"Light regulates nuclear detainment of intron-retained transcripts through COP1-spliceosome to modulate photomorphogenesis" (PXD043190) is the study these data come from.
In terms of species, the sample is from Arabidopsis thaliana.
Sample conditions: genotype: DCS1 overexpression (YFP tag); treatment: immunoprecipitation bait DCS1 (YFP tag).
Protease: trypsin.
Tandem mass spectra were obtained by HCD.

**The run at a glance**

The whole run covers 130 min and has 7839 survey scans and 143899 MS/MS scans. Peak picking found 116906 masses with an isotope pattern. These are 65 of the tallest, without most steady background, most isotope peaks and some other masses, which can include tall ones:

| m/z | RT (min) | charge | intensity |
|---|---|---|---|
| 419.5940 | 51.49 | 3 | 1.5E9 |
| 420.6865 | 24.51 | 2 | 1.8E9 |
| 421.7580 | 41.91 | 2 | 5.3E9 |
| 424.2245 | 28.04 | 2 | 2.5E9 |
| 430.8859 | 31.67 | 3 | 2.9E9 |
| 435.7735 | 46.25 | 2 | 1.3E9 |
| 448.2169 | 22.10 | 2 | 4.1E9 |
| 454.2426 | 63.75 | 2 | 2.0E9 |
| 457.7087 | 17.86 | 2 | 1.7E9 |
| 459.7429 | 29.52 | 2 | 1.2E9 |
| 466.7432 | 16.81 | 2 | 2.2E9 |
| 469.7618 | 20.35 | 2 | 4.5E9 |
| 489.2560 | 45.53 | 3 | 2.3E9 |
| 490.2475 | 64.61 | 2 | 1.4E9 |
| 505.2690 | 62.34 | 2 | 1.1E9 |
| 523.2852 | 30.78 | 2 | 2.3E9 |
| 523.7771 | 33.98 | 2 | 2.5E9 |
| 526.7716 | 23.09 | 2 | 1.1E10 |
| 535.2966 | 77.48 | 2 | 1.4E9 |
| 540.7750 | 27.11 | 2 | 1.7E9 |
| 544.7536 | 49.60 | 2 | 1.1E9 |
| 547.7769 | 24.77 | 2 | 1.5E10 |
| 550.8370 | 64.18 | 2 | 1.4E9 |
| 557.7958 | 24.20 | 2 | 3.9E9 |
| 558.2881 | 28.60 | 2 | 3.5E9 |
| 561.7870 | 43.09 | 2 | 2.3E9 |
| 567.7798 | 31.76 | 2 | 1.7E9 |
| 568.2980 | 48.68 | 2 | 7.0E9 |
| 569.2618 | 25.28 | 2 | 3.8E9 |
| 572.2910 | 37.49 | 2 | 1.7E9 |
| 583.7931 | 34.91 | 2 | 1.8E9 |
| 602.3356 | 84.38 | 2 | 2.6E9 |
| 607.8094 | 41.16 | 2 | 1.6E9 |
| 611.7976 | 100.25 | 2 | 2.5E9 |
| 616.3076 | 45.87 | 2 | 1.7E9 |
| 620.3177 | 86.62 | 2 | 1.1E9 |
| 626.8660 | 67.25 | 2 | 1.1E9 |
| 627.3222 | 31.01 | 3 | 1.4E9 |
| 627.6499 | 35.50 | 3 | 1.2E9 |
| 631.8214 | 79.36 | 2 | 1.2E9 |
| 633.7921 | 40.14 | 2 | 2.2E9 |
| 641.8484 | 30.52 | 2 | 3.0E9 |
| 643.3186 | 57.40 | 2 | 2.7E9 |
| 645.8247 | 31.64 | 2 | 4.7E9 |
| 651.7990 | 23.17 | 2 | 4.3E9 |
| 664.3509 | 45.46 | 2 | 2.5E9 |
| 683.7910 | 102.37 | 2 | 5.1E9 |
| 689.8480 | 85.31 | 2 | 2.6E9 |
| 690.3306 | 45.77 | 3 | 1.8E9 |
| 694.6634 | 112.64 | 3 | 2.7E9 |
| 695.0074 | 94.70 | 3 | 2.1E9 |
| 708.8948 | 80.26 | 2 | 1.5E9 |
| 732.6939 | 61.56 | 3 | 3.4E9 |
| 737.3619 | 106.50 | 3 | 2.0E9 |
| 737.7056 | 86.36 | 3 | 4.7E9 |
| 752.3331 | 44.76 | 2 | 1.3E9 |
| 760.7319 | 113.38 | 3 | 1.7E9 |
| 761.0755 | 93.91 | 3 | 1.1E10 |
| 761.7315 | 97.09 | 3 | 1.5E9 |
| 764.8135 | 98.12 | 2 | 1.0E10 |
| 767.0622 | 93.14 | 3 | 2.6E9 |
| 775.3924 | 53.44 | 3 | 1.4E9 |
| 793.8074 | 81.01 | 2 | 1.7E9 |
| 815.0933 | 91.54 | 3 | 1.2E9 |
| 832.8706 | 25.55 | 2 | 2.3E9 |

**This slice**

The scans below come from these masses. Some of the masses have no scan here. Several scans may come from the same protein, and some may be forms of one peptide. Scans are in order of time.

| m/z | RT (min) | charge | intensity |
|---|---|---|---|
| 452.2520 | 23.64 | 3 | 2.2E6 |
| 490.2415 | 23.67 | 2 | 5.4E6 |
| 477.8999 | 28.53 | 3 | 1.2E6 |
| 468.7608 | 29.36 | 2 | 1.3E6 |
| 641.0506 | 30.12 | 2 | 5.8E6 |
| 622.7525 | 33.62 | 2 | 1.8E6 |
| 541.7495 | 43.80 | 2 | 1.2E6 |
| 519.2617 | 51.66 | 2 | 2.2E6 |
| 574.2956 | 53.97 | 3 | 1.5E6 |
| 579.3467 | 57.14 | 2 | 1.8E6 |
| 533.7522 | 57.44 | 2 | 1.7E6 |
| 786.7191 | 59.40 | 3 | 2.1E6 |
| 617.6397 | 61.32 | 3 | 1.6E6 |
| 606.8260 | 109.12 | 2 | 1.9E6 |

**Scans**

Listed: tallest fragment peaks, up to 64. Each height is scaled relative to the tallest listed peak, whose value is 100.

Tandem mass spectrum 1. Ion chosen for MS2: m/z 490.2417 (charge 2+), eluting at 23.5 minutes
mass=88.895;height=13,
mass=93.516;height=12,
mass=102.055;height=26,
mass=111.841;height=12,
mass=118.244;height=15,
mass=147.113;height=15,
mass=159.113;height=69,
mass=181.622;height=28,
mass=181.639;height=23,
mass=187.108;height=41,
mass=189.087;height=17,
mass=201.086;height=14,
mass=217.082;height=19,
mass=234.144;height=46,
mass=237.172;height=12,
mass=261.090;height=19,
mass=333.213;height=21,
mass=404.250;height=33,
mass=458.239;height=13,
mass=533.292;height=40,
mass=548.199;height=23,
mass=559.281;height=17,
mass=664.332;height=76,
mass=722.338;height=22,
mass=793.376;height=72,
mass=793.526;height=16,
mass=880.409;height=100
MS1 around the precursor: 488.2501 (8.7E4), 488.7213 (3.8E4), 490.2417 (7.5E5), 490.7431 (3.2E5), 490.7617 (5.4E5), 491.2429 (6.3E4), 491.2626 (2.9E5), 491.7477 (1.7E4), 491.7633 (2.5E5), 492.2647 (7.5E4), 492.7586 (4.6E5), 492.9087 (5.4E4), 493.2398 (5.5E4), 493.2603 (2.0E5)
Peptide call: VSEMEAVSK (99%)
Protein: Guanylate-binding family protein (GBPL3, F4KG14)
Ions assigned:
y8: 880.409
y6: 664.332
y7: 793.376
a2: 159.113
y2: 234.144
b2: 187.108
y5: 533.292
y4: 404.250
immonium E: 102.055
y3: 333.213
internal SE: 217.082
internal EM: 261.090
internal SE-CO: 189.087
y1: 147.113
internal EA: 201.086

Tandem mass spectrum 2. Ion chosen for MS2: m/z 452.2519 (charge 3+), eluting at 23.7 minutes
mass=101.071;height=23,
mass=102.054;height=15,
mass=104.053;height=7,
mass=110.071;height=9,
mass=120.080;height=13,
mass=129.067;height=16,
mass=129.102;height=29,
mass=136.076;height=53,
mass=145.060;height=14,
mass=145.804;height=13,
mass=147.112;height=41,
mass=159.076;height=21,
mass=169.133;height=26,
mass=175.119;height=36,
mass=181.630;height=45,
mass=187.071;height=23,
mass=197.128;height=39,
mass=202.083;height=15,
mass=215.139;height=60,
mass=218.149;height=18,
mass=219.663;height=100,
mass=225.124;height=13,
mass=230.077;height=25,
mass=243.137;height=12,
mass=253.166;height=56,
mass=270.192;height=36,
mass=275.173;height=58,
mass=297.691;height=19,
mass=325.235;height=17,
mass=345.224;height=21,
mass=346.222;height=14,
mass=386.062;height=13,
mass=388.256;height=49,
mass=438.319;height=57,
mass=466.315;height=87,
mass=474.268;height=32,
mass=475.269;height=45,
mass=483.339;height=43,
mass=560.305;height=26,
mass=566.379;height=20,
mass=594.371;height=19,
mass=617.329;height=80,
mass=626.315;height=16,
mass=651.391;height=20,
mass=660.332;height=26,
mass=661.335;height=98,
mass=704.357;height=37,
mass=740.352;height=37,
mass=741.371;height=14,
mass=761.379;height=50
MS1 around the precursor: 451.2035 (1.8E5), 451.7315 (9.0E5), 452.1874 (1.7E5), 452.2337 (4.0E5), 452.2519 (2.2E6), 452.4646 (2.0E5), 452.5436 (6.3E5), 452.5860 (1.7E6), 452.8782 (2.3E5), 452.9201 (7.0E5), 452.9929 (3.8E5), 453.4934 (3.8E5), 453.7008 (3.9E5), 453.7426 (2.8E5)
Peptide call: LRPVQGSGGDIGAK (99%)
Protein: Guanylate-binding family protein (GBPL3, F4KG14)
Ions assigned:
b4: 466.315
y7: 617.329
y3: 275.173
a4: 438.319
b2-NH3: 253.166
y9: 761.379
y4: 388.256
y1: 147.112
y8: 704.357
b3-H2O^2: 175.119
b2: 270.192
y1-H2O: 129.102
y6: 560.305
internal GGD: 230.077
immonium Q: 101.071
a5: 566.379
b6: 651.391
b5: 594.371
b5^2: 297.691
y2: 218.149
internal GSG: 202.083
y5-H2O^2: 243.137

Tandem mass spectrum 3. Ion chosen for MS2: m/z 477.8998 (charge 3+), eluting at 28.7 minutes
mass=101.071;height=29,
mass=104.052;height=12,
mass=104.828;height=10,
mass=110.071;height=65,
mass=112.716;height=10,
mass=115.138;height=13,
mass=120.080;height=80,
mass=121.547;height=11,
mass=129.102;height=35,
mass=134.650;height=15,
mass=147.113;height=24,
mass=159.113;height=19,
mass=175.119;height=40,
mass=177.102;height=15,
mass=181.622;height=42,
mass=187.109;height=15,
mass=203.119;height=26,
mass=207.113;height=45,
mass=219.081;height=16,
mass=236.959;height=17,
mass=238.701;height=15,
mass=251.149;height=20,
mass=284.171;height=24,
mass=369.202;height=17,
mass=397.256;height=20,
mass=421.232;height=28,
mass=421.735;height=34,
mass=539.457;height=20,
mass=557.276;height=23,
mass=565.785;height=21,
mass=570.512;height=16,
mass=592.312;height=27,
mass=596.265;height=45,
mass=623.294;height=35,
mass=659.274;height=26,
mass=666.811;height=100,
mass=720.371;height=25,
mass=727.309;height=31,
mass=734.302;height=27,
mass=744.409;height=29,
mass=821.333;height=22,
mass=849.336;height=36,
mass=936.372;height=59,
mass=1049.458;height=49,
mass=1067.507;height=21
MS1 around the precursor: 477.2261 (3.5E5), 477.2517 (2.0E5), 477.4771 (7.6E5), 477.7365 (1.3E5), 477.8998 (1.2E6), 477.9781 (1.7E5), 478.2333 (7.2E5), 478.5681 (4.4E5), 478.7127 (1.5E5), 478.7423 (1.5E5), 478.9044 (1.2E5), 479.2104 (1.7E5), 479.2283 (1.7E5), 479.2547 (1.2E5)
Peptide call: VSDEGRFEDLHK (90%)
Protein: Protein IN CHLOROPLAST ATPASE BIOGENESIS, chloroplastic (PAB, Q94JY0)
Ions assigned:
y11^2: 666.811
immonium F: 120.080
immonium H: 110.071
y1-H2O: 129.102
y10^2: 623.294
y1: 147.113
y2: 284.171
y9-NH3^2: 557.276
y9^2: 565.785
y3: 397.256
a2: 159.113
b2: 187.109

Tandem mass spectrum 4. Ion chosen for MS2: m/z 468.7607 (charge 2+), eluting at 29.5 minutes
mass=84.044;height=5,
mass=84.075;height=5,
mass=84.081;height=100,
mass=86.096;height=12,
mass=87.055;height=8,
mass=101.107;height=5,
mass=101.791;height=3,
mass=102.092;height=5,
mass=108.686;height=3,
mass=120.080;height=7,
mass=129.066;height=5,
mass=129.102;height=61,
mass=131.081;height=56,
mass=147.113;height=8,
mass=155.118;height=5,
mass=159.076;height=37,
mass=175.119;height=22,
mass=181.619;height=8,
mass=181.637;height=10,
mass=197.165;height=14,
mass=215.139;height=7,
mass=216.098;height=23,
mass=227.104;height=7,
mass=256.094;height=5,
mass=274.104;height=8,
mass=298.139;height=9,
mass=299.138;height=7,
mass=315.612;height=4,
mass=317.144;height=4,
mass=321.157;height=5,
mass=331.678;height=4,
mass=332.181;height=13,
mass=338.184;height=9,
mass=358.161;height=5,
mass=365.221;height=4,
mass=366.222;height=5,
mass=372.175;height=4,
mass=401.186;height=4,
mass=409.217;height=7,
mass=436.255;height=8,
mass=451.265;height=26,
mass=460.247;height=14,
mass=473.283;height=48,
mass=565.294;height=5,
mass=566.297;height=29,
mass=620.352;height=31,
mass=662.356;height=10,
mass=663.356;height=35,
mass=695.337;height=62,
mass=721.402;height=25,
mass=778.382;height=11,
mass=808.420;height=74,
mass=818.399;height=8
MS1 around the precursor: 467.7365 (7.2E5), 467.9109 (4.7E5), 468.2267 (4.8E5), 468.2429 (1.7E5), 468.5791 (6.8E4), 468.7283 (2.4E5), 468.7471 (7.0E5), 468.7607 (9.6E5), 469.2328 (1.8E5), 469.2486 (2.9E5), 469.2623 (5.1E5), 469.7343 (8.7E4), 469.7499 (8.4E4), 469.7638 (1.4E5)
Peptide call: KLEDIYR (99%)
Protein: Guanylate-binding family protein (GBPL3, F4KG14)
Ions assigned:
immonium K-NH3: 84.081
y6: 808.420
y5: 695.337
y4: 566.297
y3: 451.265
y1: 175.119
p-NH3^2: 460.247
immonium L/I: 86.096
y2: 338.184
y2-NH3: 321.157
internal LED: 358.161
a1: 101.107
immonium E-H2O: 84.044
Probably mixed in: TNTFGAVAR [z=2] - b2 216.098, b3 317.144, y5 473.283, y6 620.352, y7 721.402

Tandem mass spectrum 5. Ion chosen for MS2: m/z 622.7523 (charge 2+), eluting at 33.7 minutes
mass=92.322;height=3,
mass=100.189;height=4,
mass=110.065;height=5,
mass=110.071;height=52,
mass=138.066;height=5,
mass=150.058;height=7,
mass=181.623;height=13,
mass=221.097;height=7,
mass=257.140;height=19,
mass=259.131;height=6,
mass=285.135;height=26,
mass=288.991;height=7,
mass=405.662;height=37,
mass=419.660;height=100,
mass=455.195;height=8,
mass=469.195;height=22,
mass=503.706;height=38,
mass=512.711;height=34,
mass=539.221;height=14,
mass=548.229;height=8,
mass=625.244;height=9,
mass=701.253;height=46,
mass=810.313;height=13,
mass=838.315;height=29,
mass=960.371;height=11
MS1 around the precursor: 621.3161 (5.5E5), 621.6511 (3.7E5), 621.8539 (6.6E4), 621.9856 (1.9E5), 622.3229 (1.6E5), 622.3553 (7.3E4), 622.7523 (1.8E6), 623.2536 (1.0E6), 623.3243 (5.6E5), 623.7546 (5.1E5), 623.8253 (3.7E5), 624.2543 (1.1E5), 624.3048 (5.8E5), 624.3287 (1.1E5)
Peptide call: HFDEGDHVSAM (99%)
Protein: Protein IN CHLOROPLAST ATPASE BIOGENESIS, chloroplastic (PAB, Q94JY0)
Ions assigned:
b7^2: 419.660
immonium H: 110.071
b6: 701.253
b9-H2O^2: 503.706
b9^2: 512.711
b7: 838.315
b2: 285.135
b8^2: 469.195
a2: 257.140
b10-H2O^2: 539.221
a7: 810.313
y9: 960.371
b10^2: 548.229
y1: 150.058
y2: 221.097

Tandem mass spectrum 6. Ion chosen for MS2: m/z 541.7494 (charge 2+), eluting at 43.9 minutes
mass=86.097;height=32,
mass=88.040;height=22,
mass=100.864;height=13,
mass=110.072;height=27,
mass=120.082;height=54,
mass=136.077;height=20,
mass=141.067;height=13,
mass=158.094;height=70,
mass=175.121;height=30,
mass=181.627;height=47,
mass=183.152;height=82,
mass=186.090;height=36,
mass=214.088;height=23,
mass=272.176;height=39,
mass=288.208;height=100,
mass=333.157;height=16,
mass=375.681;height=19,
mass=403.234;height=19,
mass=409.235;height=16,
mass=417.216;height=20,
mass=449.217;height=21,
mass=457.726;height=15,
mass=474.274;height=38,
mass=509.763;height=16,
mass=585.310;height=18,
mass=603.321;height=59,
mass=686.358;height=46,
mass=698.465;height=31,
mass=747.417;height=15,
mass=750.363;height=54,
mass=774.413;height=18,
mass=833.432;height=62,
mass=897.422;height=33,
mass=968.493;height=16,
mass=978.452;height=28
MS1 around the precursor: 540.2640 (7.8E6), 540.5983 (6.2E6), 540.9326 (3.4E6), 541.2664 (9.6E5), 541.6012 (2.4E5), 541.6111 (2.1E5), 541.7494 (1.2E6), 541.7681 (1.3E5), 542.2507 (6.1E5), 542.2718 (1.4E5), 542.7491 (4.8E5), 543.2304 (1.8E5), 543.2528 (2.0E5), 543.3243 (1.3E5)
Peptide call: NAFM[+15.9949]EADLR (99%)
Protein: Guanylate-binding family protein (GBPL3, F4KG14)
Ions assigned:
y2: 288.208
a2: 158.094
y7-CH4SO: 833.432
y5: 603.321
immonium F: 120.082
y6: 750.363
y6-CH4SO: 686.358
y4: 474.274
b2: 186.090
y7: 897.422
immonium L/I: 86.097
y1: 175.121
immonium D: 88.040
y7^2: 449.217
y7-CH4SO^2: 417.216
y3: 403.234
y6^2: 375.681
y5-H2O: 585.310
b3: 333.157

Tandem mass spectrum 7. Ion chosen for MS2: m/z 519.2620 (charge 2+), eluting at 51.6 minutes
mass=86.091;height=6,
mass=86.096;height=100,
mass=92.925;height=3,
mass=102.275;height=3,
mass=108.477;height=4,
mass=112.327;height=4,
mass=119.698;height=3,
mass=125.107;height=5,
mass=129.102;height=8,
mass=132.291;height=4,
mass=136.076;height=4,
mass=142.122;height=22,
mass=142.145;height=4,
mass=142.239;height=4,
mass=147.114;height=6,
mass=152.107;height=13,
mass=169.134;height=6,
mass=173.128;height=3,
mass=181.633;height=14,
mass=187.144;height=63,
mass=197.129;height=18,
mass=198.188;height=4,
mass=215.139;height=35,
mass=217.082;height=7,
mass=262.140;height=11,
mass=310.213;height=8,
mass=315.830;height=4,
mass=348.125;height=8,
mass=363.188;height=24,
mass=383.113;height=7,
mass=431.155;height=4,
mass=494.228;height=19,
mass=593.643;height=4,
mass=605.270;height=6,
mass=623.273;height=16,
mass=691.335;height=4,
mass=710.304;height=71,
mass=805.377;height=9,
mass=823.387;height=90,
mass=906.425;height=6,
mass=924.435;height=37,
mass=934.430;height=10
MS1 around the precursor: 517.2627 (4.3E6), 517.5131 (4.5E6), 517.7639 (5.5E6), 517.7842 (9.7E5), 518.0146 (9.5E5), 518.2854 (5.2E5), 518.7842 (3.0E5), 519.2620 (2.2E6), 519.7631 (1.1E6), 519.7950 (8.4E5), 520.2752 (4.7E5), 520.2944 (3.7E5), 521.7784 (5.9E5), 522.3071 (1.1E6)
Peptide call: LTLSEMTDK (99%)
Protein: Guanylate-binding family protein (GBPL3, F4KG14)
Ions assigned:
immonium L/I: 86.096
y7: 823.387
y6: 710.304
a2: 187.144
y8: 924.435
b2: 215.139
y3: 363.188
y4: 494.228
b2-H2O: 197.129
y5: 623.273
y2: 262.140
y7-H2O: 805.377
internal SEM: 348.125
y1-H2O: 129.102
b3-H2O: 310.213
internal SE: 217.082
y8-H2O: 906.425
y1: 147.114

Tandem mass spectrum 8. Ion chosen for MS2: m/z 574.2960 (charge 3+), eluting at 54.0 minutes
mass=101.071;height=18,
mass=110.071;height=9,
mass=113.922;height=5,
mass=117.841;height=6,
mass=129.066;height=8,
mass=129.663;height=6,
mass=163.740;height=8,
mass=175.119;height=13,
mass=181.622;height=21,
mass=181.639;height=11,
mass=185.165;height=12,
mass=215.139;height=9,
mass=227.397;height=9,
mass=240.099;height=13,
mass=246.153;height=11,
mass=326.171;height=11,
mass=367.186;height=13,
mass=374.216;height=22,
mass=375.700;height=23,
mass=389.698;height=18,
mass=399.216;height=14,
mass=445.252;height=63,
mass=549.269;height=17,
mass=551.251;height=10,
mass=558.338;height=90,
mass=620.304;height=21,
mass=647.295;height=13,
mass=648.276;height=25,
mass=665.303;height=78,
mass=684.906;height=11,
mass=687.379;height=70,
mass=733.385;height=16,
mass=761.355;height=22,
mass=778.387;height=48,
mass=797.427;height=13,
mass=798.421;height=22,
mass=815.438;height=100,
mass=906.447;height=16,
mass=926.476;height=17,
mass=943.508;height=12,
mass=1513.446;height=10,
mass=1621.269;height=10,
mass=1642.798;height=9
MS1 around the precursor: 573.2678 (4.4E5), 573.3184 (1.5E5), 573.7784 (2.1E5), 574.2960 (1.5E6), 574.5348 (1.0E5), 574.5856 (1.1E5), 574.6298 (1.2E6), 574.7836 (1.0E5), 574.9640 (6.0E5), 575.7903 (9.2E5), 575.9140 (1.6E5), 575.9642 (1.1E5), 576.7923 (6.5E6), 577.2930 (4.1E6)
Peptide call: QAHVDNLQQELAQAR (99%)
Protein: Guanylate-binding family protein (GBPL3, F4KG14)
Ions assigned:
y7: 815.438
y5: 558.338
b6: 665.303
y6: 687.379
y4: 445.252
b7: 778.387
b6-NH3: 648.276
y7-NH3: 798.421
y3: 374.216
b7-NH3: 761.355
b7^2: 389.698
a1: 101.071
y8-NH3: 926.476
b8: 906.447
y7-H2O^2: 399.216
y1: 175.119
y7-H2O: 797.427
b6-H2O: 647.295
y8: 943.508
y2: 246.153
b5: 551.251
immonium H: 110.071

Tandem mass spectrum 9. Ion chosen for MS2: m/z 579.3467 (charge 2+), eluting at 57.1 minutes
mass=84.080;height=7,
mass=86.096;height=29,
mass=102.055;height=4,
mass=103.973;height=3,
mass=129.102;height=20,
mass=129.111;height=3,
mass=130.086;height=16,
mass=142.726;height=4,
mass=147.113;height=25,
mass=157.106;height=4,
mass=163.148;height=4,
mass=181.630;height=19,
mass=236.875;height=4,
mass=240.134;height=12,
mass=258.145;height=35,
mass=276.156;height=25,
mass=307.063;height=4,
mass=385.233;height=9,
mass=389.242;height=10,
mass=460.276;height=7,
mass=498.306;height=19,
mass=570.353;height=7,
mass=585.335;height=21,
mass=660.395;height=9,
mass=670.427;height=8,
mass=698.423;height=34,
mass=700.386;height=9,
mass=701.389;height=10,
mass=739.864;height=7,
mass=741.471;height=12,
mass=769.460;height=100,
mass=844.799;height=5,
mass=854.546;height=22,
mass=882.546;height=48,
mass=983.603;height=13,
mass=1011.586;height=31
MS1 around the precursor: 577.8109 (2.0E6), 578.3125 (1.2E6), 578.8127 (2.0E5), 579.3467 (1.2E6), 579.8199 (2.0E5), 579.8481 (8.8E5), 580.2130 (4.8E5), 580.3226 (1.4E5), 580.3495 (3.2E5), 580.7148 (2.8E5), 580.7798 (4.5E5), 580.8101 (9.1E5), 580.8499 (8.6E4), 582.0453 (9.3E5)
Peptide call: RLIDSIAIEK (99%)
Protein: Guanylate-binding family protein (GBPL3, F4KG14)
Ions assigned:
b7: 769.460
b8: 882.546
y2-H2O: 258.145
b6: 698.423
b9: 1011.586
immonium L/I: 86.096
y1: 147.113
y2: 276.156
a8: 854.546
b5: 585.335
y1-H2O: 129.102
b4: 498.306
y1-NH3: 130.086
y3: 389.242
b7^2: 385.233
y6: 660.395
a6: 670.427
y4: 460.276
immonium K-NH3: 84.080
immonium E: 102.055

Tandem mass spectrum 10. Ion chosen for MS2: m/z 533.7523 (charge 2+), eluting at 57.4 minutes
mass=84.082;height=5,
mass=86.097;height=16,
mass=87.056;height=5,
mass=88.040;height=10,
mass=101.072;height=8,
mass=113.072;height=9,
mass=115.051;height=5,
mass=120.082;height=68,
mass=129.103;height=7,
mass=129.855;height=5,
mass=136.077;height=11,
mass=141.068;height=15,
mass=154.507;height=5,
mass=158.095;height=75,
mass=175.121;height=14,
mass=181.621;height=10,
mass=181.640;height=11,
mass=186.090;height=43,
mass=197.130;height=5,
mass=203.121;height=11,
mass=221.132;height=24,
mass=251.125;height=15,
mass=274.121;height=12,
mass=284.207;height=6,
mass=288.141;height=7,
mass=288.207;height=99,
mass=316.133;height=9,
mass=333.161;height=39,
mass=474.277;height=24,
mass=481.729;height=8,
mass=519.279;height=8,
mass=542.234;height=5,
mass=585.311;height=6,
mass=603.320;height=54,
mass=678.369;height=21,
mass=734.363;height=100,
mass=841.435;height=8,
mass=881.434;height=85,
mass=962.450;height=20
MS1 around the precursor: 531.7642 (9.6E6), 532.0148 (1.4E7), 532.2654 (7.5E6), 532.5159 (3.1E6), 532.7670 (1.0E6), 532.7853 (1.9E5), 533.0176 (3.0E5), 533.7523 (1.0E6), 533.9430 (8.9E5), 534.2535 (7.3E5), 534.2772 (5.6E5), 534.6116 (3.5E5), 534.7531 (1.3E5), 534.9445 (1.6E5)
Compared with scan 6, the neutral mass is about 15.99 Da lighter. The peaks in common include that scan's b2, b3, y1, y2, y4 and y5. Shifted by that mass: scan 6's y6 to 734.363, y7 to 881.434.
Peptide call: NAFMEADLR (99%)
Protein: Guanylate-binding family protein (GBPL3, F4KG14)
Ions assigned:
y6: 734.363
y2: 288.207
y7: 881.434
a2: 158.095
immonium F: 120.082
y5: 603.320
b2: 186.090
b3: 333.161
y4: 474.277
immonium L/I: 86.097
y1: 175.121
immonium D: 88.040
b3-NH3: 316.133
y5-H2O: 585.311
a1: 87.056

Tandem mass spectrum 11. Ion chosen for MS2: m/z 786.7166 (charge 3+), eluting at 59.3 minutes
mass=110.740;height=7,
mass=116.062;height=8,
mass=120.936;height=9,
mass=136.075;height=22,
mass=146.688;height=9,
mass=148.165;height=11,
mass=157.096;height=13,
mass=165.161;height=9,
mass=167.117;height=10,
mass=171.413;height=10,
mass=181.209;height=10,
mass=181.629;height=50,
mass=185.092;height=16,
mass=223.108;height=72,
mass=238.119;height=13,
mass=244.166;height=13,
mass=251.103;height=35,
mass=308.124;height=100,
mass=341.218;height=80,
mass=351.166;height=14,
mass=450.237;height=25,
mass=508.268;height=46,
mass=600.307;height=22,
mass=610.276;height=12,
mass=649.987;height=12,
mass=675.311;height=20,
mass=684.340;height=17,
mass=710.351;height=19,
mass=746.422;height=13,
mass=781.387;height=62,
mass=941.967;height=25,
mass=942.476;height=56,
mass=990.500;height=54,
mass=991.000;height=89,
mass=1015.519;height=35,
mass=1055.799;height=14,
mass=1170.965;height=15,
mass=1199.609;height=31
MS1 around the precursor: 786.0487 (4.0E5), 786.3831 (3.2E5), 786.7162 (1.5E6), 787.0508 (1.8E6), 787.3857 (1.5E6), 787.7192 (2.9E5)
Peptide call: no confident match

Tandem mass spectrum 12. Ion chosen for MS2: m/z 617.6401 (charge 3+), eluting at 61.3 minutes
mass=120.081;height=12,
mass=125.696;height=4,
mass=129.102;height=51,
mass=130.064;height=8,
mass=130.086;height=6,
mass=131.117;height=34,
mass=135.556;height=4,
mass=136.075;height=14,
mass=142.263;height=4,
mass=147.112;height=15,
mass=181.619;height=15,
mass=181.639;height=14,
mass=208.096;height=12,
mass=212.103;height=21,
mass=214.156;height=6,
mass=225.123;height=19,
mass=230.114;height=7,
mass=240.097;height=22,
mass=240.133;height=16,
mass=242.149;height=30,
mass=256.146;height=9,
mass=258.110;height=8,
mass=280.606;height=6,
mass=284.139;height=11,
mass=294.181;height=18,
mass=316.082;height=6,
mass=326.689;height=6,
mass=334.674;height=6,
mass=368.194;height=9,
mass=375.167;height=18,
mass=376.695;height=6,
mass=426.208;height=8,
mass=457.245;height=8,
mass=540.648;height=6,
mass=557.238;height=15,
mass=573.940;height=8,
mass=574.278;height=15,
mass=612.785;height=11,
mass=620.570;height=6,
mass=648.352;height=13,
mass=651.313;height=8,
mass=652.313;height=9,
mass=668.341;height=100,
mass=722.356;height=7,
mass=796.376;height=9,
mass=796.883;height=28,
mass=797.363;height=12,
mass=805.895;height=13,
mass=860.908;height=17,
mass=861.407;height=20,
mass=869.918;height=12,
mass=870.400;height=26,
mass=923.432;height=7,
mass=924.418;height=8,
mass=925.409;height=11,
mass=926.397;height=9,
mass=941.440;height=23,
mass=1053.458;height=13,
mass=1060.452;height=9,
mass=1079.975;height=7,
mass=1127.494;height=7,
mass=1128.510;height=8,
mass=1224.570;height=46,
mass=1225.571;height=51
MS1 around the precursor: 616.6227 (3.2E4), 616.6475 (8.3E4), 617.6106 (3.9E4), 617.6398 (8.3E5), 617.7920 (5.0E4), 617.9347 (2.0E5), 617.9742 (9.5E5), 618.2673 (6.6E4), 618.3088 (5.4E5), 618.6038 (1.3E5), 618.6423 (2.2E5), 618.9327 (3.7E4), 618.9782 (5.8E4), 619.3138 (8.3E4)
Peptide call: IQQEKPWASDPNYFK (99%)
Protein: COP9 signalosome complex subunit 5a (CSN5A, Q8LAZ7)
Ions assigned:
y5: 668.341
y10 isotope: 1225.571
y1-H2O: 129.102
y10: 1224.570
b2: 242.149
y7: 870.400
y8: 941.440
internal QE-H2O: 240.097
internal PN: 212.103
y14-NH3^2 isotope: 861.407
b2-NH3: 225.123
internal PNY: 375.167
y2: 294.181
y14-NH3^2: 860.908
y1: 147.112
internal PWASD: 557.238
immonium Y: 136.075
immonium F: 120.081
y10^2: 612.785
internal PW: 284.139
y13-H2O^2: 796.376
internal PW-CO: 256.146
y3: 457.245
y5-NH3: 651.313
y8-NH3: 924.418
internal QE: 258.110
y8-H2O: 923.432
internal QE-CO: 230.114
y1-NH3: 130.086
y5^2: 334.674
a2: 214.156

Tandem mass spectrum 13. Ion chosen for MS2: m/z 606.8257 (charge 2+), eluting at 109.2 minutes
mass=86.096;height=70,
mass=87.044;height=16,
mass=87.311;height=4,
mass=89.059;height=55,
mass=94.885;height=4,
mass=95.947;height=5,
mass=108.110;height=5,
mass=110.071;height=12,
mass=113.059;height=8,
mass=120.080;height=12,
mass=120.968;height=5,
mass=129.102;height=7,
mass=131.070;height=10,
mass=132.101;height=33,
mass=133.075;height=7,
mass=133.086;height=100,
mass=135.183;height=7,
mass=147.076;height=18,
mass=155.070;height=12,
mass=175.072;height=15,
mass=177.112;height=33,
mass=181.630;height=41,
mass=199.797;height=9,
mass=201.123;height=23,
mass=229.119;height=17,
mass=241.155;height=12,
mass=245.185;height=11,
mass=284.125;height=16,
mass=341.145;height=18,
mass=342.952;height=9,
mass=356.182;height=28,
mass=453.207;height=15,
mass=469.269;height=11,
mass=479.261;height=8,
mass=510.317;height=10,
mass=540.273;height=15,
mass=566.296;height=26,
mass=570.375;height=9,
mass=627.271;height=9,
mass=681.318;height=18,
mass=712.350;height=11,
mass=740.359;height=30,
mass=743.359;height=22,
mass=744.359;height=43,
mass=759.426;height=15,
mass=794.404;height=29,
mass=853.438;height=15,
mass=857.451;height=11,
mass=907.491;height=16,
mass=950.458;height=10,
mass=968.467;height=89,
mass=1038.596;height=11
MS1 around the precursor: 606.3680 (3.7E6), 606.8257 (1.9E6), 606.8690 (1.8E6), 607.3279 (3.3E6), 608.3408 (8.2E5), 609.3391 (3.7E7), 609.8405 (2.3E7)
Peptide call: SSLDSHLLDLL (99%)
Protein: COP9 signalosome complex subunit 5a (CSN5A, Q8LAZ7) (or a close relative)
Ions assigned:
b9: 968.467
immonium L/I: 86.096
y1: 132.101
b7: 740.359
a2: 147.076
y8-H2O: 907.491
internal LDSH: 453.207
b8: 853.438
b2: 175.072
immonium H: 110.071
y2: 245.185
b9-H2O: 950.458
b6: 627.271
internal HLLD: 479.261

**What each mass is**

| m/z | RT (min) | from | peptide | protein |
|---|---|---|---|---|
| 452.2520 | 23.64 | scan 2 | LRPVQGSGGDIGAK | GBPL3 |
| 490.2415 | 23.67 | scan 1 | VSEMEAVSK | GBPL3 |
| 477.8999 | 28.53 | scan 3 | VSDEGRFEDLHK | PAB |
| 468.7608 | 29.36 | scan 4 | KLEDIYR | GBPL3 |
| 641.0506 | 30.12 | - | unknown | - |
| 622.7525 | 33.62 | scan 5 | HFDEGDHVSAM | PAB |
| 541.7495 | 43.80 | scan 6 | NAFM[+15.9949]EADLR | GBPL3 |
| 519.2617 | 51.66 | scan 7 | LTLSEMTDK | GBPL3 |
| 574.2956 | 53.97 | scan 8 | QAHVDNLQQELAQAR | GBPL3 |
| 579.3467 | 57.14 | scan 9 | RLIDSIAIEK | GBPL3 |
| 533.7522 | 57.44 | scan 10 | NAFMEADLR | GBPL3 |
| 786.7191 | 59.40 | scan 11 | unknown | - |
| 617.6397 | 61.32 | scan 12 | IQQEKPWASDPNYFK | CSN5A |
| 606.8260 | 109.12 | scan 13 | SSLDSHLLDLL | CSN5A (or a close relative) |

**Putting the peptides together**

- Scans 1, 2, 4, 6, 7, 8, 9 and 10: 7 peptides of Guanylate-binding family protein (GBPL3, F4KG14). These scans cover residues 236-249, 427-435, 503-512, 556-562, 740-748, 859-867 and 929-943 of its 1082 residues.
- Scans 3 and 5: 2 peptides of Protein IN CHLOROPLAST ATPASE BIOGENESIS, chloroplastic (PAB, Q94JY0). These scans cover residues 182-192 and 267-278 of its 330 residues.
- Scans 12 and 13: 2 peptides of COP9 signalosome complex subunit 5a (CSN5A, Q8LAZ7). These scans cover residues 43-57 and 235-245 of its 357 residues. 1 of the peptides could also come from a close relative.